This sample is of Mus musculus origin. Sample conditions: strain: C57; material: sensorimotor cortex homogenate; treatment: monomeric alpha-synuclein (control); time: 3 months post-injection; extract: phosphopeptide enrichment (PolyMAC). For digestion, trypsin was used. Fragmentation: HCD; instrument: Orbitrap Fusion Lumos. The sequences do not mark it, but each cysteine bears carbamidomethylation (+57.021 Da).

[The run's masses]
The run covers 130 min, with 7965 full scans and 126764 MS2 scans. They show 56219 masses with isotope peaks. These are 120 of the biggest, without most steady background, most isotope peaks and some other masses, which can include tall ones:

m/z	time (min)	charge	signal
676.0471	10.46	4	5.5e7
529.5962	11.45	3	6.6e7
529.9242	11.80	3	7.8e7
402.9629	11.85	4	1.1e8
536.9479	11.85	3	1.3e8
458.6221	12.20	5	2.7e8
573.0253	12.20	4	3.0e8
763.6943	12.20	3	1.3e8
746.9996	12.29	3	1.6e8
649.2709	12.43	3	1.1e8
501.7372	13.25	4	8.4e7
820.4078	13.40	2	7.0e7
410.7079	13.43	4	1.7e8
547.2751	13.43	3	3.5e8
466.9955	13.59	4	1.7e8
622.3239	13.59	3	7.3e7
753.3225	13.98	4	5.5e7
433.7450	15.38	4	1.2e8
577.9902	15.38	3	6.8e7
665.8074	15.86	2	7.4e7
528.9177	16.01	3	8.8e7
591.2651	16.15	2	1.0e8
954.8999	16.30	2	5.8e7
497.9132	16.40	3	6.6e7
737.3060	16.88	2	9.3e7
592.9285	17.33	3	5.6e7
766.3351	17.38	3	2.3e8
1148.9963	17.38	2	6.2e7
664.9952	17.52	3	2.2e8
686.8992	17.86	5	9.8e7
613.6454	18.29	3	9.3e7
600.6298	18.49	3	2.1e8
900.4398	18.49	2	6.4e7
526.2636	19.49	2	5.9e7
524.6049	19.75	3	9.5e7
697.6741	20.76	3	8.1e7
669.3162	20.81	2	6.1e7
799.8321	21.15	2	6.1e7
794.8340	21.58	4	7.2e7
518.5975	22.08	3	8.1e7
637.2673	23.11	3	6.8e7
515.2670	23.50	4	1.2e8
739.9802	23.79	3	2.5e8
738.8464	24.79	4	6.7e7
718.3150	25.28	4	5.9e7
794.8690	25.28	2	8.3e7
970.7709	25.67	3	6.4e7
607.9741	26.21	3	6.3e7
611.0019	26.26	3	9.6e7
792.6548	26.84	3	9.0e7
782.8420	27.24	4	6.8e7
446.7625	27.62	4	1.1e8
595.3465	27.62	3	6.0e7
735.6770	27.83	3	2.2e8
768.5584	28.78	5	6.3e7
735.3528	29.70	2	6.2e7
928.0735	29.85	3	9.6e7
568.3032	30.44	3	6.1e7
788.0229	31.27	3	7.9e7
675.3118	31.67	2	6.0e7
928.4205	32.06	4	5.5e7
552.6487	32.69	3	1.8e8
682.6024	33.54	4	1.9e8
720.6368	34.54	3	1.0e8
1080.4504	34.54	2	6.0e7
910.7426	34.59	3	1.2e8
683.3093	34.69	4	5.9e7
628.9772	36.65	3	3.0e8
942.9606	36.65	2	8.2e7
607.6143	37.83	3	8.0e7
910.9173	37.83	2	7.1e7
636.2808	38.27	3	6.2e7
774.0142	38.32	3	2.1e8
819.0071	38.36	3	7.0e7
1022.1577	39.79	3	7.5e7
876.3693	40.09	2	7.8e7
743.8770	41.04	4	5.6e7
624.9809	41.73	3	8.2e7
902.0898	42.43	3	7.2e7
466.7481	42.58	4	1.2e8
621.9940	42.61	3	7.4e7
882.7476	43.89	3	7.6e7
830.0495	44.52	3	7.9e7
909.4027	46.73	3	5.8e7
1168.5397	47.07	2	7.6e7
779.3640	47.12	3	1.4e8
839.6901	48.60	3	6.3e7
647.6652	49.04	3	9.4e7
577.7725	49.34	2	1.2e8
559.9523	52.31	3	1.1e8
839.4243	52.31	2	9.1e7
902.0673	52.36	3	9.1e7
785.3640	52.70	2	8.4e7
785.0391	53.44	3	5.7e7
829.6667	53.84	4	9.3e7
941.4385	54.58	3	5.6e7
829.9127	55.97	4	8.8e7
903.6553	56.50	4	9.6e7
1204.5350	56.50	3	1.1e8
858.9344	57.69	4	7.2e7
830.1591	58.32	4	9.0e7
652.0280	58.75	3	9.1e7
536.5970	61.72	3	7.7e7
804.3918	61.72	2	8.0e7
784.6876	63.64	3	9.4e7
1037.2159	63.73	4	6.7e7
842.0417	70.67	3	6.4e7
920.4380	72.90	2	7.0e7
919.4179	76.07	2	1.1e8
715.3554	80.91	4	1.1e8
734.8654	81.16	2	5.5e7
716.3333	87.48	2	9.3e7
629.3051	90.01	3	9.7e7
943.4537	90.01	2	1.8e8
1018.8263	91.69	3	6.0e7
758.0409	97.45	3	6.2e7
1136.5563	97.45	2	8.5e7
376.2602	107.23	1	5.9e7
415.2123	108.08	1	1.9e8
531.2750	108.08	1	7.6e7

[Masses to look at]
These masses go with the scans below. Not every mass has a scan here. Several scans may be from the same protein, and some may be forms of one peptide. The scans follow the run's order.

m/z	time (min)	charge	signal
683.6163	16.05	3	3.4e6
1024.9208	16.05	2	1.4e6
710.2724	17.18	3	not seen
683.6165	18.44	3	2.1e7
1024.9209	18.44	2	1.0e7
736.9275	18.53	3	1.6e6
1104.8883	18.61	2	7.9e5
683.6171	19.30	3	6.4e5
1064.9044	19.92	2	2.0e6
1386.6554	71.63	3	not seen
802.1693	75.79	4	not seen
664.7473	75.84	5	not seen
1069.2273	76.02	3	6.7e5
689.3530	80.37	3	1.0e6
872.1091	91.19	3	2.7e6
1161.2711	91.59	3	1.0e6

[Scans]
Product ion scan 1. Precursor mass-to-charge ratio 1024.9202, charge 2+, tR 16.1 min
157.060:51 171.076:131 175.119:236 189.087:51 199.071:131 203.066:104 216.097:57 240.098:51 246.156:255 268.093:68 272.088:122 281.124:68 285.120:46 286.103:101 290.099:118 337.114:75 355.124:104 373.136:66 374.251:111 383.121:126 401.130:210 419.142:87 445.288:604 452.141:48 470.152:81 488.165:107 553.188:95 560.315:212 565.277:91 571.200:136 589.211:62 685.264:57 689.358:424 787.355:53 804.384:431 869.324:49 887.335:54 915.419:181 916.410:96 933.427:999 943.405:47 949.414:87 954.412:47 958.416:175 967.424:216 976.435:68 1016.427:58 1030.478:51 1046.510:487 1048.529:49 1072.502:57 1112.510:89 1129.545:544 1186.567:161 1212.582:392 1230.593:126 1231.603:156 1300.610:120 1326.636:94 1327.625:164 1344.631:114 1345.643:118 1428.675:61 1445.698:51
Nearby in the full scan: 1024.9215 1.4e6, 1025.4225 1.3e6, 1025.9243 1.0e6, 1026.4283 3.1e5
Marked peaks:
175.119 y1
246.156 y2
374.251 y3
445.288 y4
560.315 y5
689.358 y6
804.384 y7
933.427 y8
1046.510 y9
419.142 b4
787.355 y7-NH3
915.419 y8-H2O
1129.545 y10-H3PO4
565.277 y10-H3PO4(2+)
1230.593 y11-H3PO4
1344.631 y12-H3PO4
1445.698 y13-H3PO4
199.071 b2-H2O
286.103 b3-H2O
401.130 b4-H2O
488.165 b5-H2O
589.211 b6-H2O
189.087 a2
203.066 internal-SD
216.097 internal-TN
272.088 internal-SSD-H2O
290.099 internal-SSD
1231.603 y11-H3PO4+i
1345.643 y12-H3PO4+i
ID: ESSDSTNTT(ph)IEDEDAKAR
ID confidence: good, 95%

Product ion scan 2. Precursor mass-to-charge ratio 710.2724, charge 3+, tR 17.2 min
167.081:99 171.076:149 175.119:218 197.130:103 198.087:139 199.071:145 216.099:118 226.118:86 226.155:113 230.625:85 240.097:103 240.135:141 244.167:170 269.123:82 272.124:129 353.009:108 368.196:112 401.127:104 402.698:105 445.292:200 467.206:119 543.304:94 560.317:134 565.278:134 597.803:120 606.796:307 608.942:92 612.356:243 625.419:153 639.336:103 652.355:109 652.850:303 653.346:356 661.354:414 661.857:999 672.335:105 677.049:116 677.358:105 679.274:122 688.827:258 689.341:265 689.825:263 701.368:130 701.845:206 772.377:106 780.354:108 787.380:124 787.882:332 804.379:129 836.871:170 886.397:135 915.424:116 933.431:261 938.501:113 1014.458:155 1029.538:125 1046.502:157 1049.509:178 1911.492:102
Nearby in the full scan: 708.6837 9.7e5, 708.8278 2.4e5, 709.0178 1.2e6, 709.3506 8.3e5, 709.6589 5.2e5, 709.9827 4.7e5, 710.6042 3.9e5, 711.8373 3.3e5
Marked peaks:
175.119 y1
445.292 y4
560.317 y5
804.379 y7
402.698 y7(2+)
933.431 y8
1046.502 y9
672.335 y6-NH3
915.424 y8-H2O
565.278 y10-H2O(2+)
199.071 b2-H3PO4
401.127 b4-H3PO4
ID: ES(ph)SDS(ph)TNTTIEDEDAKAR
ID confidence: speculative, 20%
Runners-up: ESS(ph)DS(ph)TNTTIEDEDAKAR - speculative, 15%; ES(ph)SDST(ph)NTTIEDEDAKAR - speculative, 10%; ESSDS(ph)T(ph)NTTIEDEDAKAR - speculative, 5%
These differ only in where the modification sits.

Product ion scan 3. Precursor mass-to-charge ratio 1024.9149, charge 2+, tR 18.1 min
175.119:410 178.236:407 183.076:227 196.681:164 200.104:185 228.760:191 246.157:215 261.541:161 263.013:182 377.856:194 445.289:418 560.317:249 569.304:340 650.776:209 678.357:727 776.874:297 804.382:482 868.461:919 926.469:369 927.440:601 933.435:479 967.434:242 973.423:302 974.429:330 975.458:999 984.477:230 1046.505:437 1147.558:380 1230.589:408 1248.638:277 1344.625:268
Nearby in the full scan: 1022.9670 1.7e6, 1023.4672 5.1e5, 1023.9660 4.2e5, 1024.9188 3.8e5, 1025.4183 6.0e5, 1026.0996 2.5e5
The same precursor as scan 1, but 2 min later. A modification may sit on another residue here, which would move the fragments between the two sites. Shared peaks include scan 1's y1, y2, y4, y5, y7, y8 and y9.
Marked peaks:
175.119 y1
246.157 y2
445.289 y4
560.317 y5
804.382 y7
933.435 y8
1046.505 y9
1147.558 y10
1230.589 y11-H3PO4
1344.625 y12-H3PO4
ID: ESSDSTNT(ph)TIEDEDAKAR
ID confidence: tentative, 50%
Runners-up: ESSDS(ph)TNTTIEDEDAKAR - speculative, 10%; ESS(ph)DSTNTTIEDEDAKAR - speculative, 10%; ESSDSTNTT(ph)IEDEDAKAR - speculative, 5%
These differ only in where the modification sits.

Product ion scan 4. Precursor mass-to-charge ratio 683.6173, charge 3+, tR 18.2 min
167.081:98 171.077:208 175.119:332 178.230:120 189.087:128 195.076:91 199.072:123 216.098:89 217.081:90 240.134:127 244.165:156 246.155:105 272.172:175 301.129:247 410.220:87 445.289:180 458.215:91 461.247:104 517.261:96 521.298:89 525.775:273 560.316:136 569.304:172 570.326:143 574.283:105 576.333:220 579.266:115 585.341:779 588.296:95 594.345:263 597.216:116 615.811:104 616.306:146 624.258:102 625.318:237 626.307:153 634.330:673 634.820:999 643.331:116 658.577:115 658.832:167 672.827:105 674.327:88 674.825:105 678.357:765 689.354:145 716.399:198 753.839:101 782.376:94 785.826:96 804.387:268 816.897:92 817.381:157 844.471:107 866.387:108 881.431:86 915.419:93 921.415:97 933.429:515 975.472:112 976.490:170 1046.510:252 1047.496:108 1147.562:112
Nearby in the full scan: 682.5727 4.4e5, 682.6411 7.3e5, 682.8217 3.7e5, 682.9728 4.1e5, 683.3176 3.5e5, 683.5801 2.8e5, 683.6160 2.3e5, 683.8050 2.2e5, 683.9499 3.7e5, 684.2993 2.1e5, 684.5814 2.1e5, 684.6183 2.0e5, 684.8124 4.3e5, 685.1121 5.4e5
Same neutral mass as scan 1, in a different charge state, but 2 min later. A modification may sit on another residue here, which would move the fragments between the two sites. The peaks in common include scan 1's y1, y2, y4, y5, y6, y7, y8 and y9.
Marked peaks:
175.119 y1
246.155 y2
445.289 y4
560.316 y5
689.354 y6
804.387 y7
933.429 y8
1046.510 y9
1147.562 y10
574.283 y10(2+)
217.081 b2
915.419 y8-H2O
458.215 y8-H2O(2+)
615.811 y11-H3PO4(2+)
672.827 y12-H3PO4(2+)
199.072 b2-H2O
189.087 a2
ID: ESSDSTNT(ph)TIEDEDAKAR
ID confidence: tentative, 55%
Runners-up: ESSDS(ph)TNTTIEDEDAKAR - speculative, 20%; ESS(ph)DSTNTTIEDEDAKAR - speculative, 10%; ESSDST(ph)NTTIEDEDAKAR - speculative, 10%
These differ only in where the modification sits.

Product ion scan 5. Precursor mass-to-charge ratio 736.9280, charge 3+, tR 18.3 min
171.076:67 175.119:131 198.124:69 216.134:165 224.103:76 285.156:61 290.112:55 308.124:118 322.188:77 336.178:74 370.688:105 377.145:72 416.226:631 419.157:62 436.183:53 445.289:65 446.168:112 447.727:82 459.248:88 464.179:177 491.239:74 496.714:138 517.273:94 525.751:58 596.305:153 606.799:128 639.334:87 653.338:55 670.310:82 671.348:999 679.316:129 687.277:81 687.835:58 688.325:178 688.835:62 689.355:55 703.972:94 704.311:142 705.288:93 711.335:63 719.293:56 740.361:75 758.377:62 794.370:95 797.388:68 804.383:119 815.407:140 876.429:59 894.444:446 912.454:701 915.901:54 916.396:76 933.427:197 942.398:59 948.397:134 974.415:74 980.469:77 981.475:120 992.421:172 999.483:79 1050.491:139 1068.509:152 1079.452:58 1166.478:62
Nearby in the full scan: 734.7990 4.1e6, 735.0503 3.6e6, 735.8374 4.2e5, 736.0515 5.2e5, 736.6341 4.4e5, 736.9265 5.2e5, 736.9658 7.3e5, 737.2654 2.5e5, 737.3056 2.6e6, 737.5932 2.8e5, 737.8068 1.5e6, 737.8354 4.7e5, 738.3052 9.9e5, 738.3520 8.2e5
Marked peaks:
175.119 y1
445.289 y4
689.355 y6
804.383 y7
933.427 y8
671.348 y6-H2O
336.178 y6-H2O(2+)
916.396 y8-NH3
ID: ES(ph)S(ph)DS(ph)TNTTIEDEDAKAR
ID confidence: speculative, 10%
Runners-up: ESS(ph)DS(ph)T(ph)NTTIEDEDAKAR - speculative, 10%; ES(ph)SDS(ph)T(ph)NTTIEDEDAKAR - speculative, 5%; ES(ph)S(ph)DST(ph)NTTIEDEDAKAR - speculative, 5%
These differ only in where the modification sits.

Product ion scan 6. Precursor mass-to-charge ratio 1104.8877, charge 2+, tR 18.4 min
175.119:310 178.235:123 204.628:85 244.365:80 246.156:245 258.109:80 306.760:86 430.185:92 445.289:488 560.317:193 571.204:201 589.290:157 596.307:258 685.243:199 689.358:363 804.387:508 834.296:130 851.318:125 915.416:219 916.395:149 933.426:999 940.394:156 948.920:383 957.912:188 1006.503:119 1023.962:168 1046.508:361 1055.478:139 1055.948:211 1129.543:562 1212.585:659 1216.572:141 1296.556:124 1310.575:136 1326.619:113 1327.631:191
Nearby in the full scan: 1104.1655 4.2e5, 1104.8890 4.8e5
Marked peaks:
175.119 y1
246.156 y2
445.289 y4
560.317 y5
689.358 y6
804.387 y7
933.426 y8
1046.508 y9
915.416 y8-H2O
916.395 y8-NH3
1129.543 y10-H3PO4
1310.575 y11-H2O
ID: ESS(ph)DS(ph)TNTT(ph)IEDEDAKAR
ID confidence: speculative, 10%
Runners-up: ES(ph)S(ph)DSTNTT(ph)IEDEDAKAR - speculative, 10%; ES(ph)SDS(ph)TNTT(ph)IEDEDAKAR - speculative, 10%; ESS(ph)DST(ph)NTT(ph)IEDEDAKAR - speculative, 10%
These differ only in where the modification sits.

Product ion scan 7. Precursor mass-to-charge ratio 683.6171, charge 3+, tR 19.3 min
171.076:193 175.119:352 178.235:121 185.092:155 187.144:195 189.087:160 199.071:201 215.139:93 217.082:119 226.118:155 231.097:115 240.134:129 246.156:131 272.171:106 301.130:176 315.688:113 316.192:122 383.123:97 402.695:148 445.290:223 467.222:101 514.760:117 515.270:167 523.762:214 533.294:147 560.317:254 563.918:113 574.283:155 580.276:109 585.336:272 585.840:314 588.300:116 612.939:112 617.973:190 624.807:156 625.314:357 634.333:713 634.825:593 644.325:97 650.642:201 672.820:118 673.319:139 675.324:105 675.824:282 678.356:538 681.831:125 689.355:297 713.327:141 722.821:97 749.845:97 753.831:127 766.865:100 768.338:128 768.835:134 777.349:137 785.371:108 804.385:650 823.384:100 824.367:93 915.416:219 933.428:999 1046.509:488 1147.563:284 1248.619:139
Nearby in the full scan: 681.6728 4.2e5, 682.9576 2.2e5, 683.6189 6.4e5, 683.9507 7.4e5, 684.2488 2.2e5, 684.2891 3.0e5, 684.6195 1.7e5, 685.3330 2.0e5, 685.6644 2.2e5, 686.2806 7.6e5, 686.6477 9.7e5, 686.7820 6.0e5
The same neutral mass as scan 1, in a different charge state, but 3 min later. A modification may sit on another residue here, which would move the fragments between the two sites. Recurring here: scan 1's y1, y2, y4, y5, y6, y7, y8 and y9.
Marked peaks:
175.119 y1
246.156 y2
445.290 y4
560.317 y5
689.355 y6
804.385 y7
402.695 y7(2+)
933.428 y8
467.222 y8(2+)
1046.509 y9
523.762 y9(2+)
1147.563 y10
574.283 y10(2+)
1248.619 y11
624.807 y11(2+)
681.831 y12(2+)
217.082 b2
915.416 y8-H2O
514.760 y9-H2O(2+)
672.820 y12-H2O(2+)
673.319 y12-NH3(2+)
766.865 y14-H3PO4(2+)
824.367 y15-H3PO4(2+)
199.071 b2-H2O
189.087 a2
187.144 internal-TI-CO
215.139 internal-TI
ID: ESSDS(ph)TNTTIEDEDAKAR
ID confidence: good, 85%
Runners-up: ESSDST(ph)NTTIEDEDAKAR - speculative, 10%
These differ only in where the modification sits.

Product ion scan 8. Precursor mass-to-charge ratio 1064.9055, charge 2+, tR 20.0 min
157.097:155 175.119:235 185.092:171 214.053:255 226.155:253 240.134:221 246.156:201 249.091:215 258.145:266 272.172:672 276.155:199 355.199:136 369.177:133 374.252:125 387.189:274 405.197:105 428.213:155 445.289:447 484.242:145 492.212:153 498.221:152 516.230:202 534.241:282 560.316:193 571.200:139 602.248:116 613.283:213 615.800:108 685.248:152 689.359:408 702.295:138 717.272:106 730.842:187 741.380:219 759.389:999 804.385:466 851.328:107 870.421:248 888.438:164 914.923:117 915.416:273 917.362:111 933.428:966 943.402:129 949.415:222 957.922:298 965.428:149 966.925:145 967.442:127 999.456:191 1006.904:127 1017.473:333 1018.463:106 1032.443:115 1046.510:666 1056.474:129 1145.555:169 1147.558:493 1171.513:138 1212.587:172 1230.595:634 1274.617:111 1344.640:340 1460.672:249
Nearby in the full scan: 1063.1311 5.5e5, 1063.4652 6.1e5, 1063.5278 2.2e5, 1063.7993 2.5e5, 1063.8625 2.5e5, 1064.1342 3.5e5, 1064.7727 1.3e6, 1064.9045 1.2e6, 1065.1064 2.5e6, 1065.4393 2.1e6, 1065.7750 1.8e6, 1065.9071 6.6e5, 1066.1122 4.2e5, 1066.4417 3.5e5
Marked peaks:
175.119 y1
246.156 y2
374.252 y3
445.289 y4
560.316 y5
689.359 y6
804.385 y7
933.428 y8
1046.510 y9
1147.558 y10
915.416 y8-H2O
1230.595 y11-H3PO4
615.800 y11-H3PO4(2+)
1344.640 y12-H3PO4
ID: ESS(ph)DSTNT(ph)TIEDEDAKAR
ID confidence: tentative, 40%
Runners-up: ES(ph)SDSTNT(ph)TIEDEDAKAR - speculative, 35%; ESSDS(ph)TNT(ph)TIEDEDAKAR - speculative, 20%
These differ only in where the modification sits.

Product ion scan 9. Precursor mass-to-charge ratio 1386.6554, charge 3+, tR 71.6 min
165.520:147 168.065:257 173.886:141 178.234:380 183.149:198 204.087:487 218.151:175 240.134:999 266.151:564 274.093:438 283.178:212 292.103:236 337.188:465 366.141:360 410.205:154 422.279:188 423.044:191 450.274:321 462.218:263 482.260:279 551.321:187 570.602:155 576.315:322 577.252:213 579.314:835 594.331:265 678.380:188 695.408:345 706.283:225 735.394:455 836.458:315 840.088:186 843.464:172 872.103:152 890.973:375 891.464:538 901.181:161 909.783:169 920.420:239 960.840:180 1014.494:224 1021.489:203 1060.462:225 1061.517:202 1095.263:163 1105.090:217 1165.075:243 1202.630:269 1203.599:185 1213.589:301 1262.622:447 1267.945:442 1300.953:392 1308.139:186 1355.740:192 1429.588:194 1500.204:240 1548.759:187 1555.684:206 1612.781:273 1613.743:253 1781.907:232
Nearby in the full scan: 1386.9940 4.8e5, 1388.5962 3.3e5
Marked peaks:
218.151 y2
462.218 y4
577.252 y5
706.283 y6
920.420 y8
1021.489 y9
1060.462 y19(2+)
594.331 b7
836.458 b9
240.134 b3-H2O
337.188 b4-H2O
576.315 b7-H2O
266.151 internal-PPA
450.274 internal-PPAAL
482.260 internal-PAALE
579.314 internal-PPAALE
ID: GSLPPAALEPQTTVIHNPVDGIKESSDS(ph)TNTTIEDEDAK isolated at M+1
ID confidence: speculative, 15%
Runners-up: GSLPPAALEPQTTVIHN(deam)PVDGIKES(ph)SDSTNTTIEDEDAK - speculative, 10%; GSLPPAALEPQTTVIHNPVDGIKESS(ph)DSTNTTIEDEDAK isolated at M+1 - speculative, 10%; GSLPPAALEPQTTVIHNPVDGIKESSDST(ph)NTTIEDEDAK isolated at M+1 - speculative, 10%

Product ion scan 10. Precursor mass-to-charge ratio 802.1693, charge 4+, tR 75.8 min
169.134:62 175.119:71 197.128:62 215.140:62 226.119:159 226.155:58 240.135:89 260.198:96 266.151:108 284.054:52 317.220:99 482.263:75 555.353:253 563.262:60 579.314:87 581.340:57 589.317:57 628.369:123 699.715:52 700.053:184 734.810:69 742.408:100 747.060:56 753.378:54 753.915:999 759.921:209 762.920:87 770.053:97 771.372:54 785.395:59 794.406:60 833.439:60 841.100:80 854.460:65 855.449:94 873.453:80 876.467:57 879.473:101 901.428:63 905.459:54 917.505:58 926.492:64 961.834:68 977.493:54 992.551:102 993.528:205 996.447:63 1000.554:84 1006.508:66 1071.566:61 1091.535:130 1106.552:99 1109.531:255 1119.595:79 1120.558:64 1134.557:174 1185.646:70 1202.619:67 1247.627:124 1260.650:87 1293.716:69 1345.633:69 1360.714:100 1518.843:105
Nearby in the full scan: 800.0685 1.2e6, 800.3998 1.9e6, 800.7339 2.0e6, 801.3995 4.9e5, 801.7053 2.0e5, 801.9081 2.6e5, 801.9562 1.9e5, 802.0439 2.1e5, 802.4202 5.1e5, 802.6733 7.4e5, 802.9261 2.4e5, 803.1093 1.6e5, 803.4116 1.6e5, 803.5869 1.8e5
Marked peaks:
260.198 y2
317.220 y3
628.369 y6
742.408 y7
879.473 y8
992.551 y9
1293.716 y12
1518.843 y14
759.921 y14(2+)
1000.554 y19(2+)
699.715 y20(3+)
996.447 b10
1109.531 b11
240.135 internal-PAA
266.151 internal-PPA
482.263 internal-PAALE
579.314 internal-PPAALE
ID: SSAITS(ph)PKGSLPPAALEPQTTVIHNPVDGIK
ID confidence: speculative, 35%
Runners-up: S(ph)SAITSPKGSLPPAALEPQTTVIHNPVDGIK - speculative, 20%; SS(ph)AITSPKGSLPPAALEPQTTVIHNPVDGIK - speculative, 20%; SSAIT(ph)SPKGSLPPAALEPQTTVIHNPVDGIK - speculative, 10%
These differ only in where the modification sits.

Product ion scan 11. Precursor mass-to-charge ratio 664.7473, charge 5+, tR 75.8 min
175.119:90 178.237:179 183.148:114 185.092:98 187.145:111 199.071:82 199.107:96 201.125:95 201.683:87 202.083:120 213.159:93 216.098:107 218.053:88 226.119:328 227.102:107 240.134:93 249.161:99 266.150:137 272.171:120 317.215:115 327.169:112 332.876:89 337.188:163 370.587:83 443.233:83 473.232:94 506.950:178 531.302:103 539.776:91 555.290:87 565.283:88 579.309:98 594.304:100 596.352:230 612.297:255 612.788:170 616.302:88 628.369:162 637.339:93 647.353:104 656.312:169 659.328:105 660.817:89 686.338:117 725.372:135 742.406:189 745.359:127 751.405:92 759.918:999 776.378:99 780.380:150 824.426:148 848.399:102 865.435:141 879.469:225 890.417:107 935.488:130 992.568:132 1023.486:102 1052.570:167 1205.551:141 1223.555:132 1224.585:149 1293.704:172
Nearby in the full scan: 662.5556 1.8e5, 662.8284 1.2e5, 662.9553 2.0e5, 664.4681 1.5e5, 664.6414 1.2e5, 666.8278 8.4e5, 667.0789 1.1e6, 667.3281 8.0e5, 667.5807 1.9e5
Marked peaks:
317.215 y3
628.369 y6
742.406 y7
879.469 y8
992.568 y9
1293.704 y12
647.353 y12(2+)
759.918 y14(2+)
506.950 y14(3+)
824.426 y15(2+)
202.083 b2
473.232 b5
1223.555 b12
612.297 b12(2+)
660.817 b13(2+)
780.380 b16(2+)
725.372 y7-NH3
751.405 y14-NH3(2+)
1205.551 b12-H2O
199.107 internal-EP-CO
201.125 internal-SL
213.159 internal-VI
226.119 internal-PQ
227.102 internal-EP
240.134 internal-PAA
266.150 internal-PPA
327.169 internal-PQT
337.188 internal-PPAA
ID: NSSAITS(ph)PKGSLPPAALEPQTTVIHNPVDGIK
ID confidence: fair, 65%
Runners-up: NSSAIT(ph)SPKGSLPPAALEPQTTVIHNPVDGIK - speculative, 10%; NSSAITSPKGS(ph)LPPAALEPQTTVIHNPVDGIK - speculative, 10%
These differ only in where the modification sits.

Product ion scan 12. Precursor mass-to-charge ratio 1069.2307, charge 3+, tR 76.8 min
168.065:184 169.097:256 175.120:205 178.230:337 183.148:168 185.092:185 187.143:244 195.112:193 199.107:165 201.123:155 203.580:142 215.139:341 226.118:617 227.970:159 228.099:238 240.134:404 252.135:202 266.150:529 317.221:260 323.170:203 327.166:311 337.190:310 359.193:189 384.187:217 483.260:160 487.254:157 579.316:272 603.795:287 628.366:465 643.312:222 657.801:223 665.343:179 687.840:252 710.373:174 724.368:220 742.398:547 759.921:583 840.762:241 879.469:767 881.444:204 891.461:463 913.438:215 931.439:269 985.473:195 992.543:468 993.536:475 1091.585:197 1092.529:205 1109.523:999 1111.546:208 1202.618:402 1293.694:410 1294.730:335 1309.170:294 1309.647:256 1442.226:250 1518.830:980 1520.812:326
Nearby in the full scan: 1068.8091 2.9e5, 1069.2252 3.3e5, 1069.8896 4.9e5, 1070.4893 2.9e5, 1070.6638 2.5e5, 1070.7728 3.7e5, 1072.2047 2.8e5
Marked peaks:
317.221 y3
628.366 y6
742.398 y7
879.469 y8
992.543 y9
1293.694 y12
1518.830 y14
759.921 y14(2+)
359.193 b4
1109.523 b11
603.795 b12(2+)
687.840 b14(2+)
228.099 b3-H2O
643.312 b13-H2O(2+)
240.134 internal-PAA
266.150 internal-PPA
327.166 internal-PQT
337.190 internal-PPAA
579.316 internal-PPAALE
ID: SSAITS(ph)PKGSLPPAALEPQTTVIHNPVDGIK
ID confidence: tentative, 60%
Runners-up: SSAITSPKGS(ph)LPPAALEPQTTVIHNPVDGIK - speculative, 10%; SSAIT(ph)SPKGSLPPAALEPQTTVIHNPVDGIK - speculative, 10%
These differ only in where the modification sits.

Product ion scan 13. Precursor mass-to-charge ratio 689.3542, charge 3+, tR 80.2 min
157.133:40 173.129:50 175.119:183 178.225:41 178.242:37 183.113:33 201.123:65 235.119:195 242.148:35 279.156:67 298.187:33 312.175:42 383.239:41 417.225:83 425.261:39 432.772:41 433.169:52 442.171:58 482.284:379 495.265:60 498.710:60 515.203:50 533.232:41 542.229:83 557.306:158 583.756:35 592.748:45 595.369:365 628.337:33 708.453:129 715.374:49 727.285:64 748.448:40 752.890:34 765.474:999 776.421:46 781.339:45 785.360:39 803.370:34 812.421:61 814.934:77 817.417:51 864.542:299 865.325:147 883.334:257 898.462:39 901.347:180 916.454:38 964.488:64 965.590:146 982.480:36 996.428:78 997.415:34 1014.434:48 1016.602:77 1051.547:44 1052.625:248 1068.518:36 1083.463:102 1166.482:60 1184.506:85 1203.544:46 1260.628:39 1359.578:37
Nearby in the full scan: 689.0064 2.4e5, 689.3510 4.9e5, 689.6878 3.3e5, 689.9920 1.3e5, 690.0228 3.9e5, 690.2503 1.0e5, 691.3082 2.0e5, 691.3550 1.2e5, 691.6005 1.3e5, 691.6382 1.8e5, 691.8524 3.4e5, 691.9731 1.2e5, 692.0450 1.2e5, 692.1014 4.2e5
Marked peaks:
175.119 y1
312.175 y2
425.261 y3
482.284 y4
595.369 y5
298.187 y5(2+)
708.453 y6
765.474 y7
383.239 y7(2+)
864.542 y8
432.772 y8(2+)
965.590 y9
1052.625 y10
776.421 y15(2+)
235.119 b2
515.203 b4
727.285 b6
901.347 b8
1014.434 b9
748.448 y7-NH3
417.225 b4-H3PO4
803.370 b8-H3PO4
883.334 b8-H2O
442.171 b8-H2O(2+)
996.428 b9-H2O
498.710 b9-H2O(2+)
1083.463 b10-H2O
542.229 b10-H2O(2+)
1184.506 b11-H2O
592.748 b11-H2O(2+)
1260.628 b13-H3PO4
173.129 internal-SL-CO
183.113 internal-SL-H2O
201.123 internal-SL
ID: HPS(ph)LPDSSLSTVGILGLHR
ID confidence: firm, 99%

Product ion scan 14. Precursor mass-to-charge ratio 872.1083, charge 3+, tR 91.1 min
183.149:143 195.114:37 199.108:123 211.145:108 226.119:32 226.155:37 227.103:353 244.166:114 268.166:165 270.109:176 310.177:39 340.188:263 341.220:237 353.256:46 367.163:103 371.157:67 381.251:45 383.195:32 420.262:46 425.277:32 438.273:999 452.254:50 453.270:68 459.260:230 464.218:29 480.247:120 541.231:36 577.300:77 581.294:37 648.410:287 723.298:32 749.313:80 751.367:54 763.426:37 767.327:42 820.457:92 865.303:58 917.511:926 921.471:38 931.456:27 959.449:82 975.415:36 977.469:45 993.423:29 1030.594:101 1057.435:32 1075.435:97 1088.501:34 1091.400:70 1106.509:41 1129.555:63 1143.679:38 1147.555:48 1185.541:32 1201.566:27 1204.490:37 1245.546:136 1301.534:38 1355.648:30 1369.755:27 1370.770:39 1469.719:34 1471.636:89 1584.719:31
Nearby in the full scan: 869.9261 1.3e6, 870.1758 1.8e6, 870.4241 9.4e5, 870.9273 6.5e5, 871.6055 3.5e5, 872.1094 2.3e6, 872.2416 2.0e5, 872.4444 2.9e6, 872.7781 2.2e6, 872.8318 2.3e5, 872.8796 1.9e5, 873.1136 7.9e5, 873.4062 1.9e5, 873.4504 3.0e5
Marked peaks:
244.166 y2
341.220 y3
438.273 y4
648.410 y6
820.457 y8
917.511 y9
459.260 y9(2+)
1030.594 y10
1143.679 y11
268.166 b3
381.251 b4
1245.546 b12
1471.636 b14
1584.719 b15
226.155 y2-H2O
420.262 y4-H2O
921.471 b10-H3PO4
1147.555 b12-H3PO4
353.256 a4
183.149 internal-IP-CO
195.114 internal-PP
199.108 internal-PT
211.145 internal-IP
227.103 internal-PE
270.109 internal-PGD
340.188 internal-PEL
367.163 internal-PGDP
371.157 internal-PTGD
383.195 internal-LPGD
453.270 internal-PELL
480.247 internal-PGDPL
577.300 internal-PGDPLP
581.294 internal-PLPTGD
ID: GIPLPTGDTS(ph)PEPELLPGDPLPPPK
ID confidence: fair, 75%
Runners-up: GIPLPTGDT(ph)SPEPELLPGDPLPPPK - speculative, 15%; GIPLPT(ph)GDTSPEPELLPGDPLPPPK - speculative, 5%
These differ only in where the modification sits.

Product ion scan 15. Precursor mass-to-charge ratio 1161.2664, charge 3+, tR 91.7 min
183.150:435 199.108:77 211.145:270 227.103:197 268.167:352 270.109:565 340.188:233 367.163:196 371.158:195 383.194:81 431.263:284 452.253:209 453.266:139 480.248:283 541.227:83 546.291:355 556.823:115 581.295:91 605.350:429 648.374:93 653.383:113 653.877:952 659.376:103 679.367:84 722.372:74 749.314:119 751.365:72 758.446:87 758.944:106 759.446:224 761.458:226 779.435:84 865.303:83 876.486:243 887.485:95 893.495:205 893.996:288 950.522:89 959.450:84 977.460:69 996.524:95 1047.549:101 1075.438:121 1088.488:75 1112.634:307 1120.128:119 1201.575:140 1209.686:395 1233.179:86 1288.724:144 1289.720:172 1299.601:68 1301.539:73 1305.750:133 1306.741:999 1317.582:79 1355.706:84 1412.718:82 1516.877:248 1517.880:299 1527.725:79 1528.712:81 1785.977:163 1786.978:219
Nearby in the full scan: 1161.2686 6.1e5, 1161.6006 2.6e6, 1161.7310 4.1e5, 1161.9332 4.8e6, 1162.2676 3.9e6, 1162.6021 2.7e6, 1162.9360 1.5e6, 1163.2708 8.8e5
Marked peaks:
431.263 y4
1305.750 y12
653.383 y12(2+)
758.446 y14(2+)
268.167 b3
1412.718 b27(2+)
1288.724 y12-NH3
758.944 y14(2+)+i
1289.720 y12-NH3+i
ID: GIPLPTGDTS(ph)PEPELLPGDPLPPPKEVINGNIK
ID confidence: tentative, 45%
Runners-up: GIPLPTGDT(ph)SPEPELLPGDPLPPPKEVINGNIK - speculative, 10%
These differ only in where the modification sits.

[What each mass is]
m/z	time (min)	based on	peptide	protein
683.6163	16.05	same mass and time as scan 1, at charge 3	ESSDSTNTT(ph)IEDEDAKAR	Camk2b
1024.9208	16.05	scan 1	ESSDSTNTT(ph)IEDEDAKAR	Camk2b
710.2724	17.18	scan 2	ES(ph)SDS(ph)TNTTIEDEDAKAR (only a guess)	Camk2b, if the peptide is right
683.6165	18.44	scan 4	ESSDSTNT(ph)TIEDEDAKAR (site uncertain)	Camk2b
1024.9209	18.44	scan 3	ESSDSTNT(ph)TIEDEDAKAR (uncertain)	Camk2b, if the peptide is right
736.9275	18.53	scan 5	ES(ph)S(ph)DS(ph)TNTTIEDEDAKAR (only a guess)	Camk2b, if the peptide is right
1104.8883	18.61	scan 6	ESS(ph)DS(ph)TNTT(ph)IEDEDAKAR (only a guess)	Camk2b, if the peptide is right
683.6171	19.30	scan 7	ESSDS(ph)TNTTIEDEDAKAR (site uncertain)	Camk2b
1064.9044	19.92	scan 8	ESS(ph)DSTNT(ph)TIEDEDAKAR (site uncertain)	Camk2b
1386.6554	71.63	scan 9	GSLPPAALEPQTTVIHNPVDGIKESSDS(ph)TNTTIEDEDAK isolated at M+1 (only a guess)	Camk2b, if the peptide is right
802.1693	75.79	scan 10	SSAITS(ph)PKGSLPPAALEPQTTVIHNPVDGIK (site uncertain)	Camk2b
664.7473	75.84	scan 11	NSSAITS(ph)PKGSLPPAALEPQTTVIHNPVDGIK (site uncertain)	Camk2b
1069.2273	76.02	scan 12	SSAITS(ph)PKGSLPPAALEPQTTVIHNPVDGIK (site uncertain)	Camk2b
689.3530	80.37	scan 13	HPS(ph)LPDSSLSTVGILGLHR	Kcnh7
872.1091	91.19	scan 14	GIPLPTGDTS(ph)PEPELLPGDPLPPPK (site uncertain)	Eif3g
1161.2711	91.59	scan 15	GIPLPTGDTS(ph)PEPELLPGDPLPPPKEVINGNIK (only a guess)	Eif3g, if the peptide is right

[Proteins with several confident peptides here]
- Scans 1, 4, 7, 8, 10, 11 and 12: 3 peptides of Calcium/calmodulin-dependent protein kinase type II subunit beta (Camk2b, P28652). These scans cover residues 361-410 of its 542 residues. Scans 2, 3, 5, 6 and 9 may belong here too.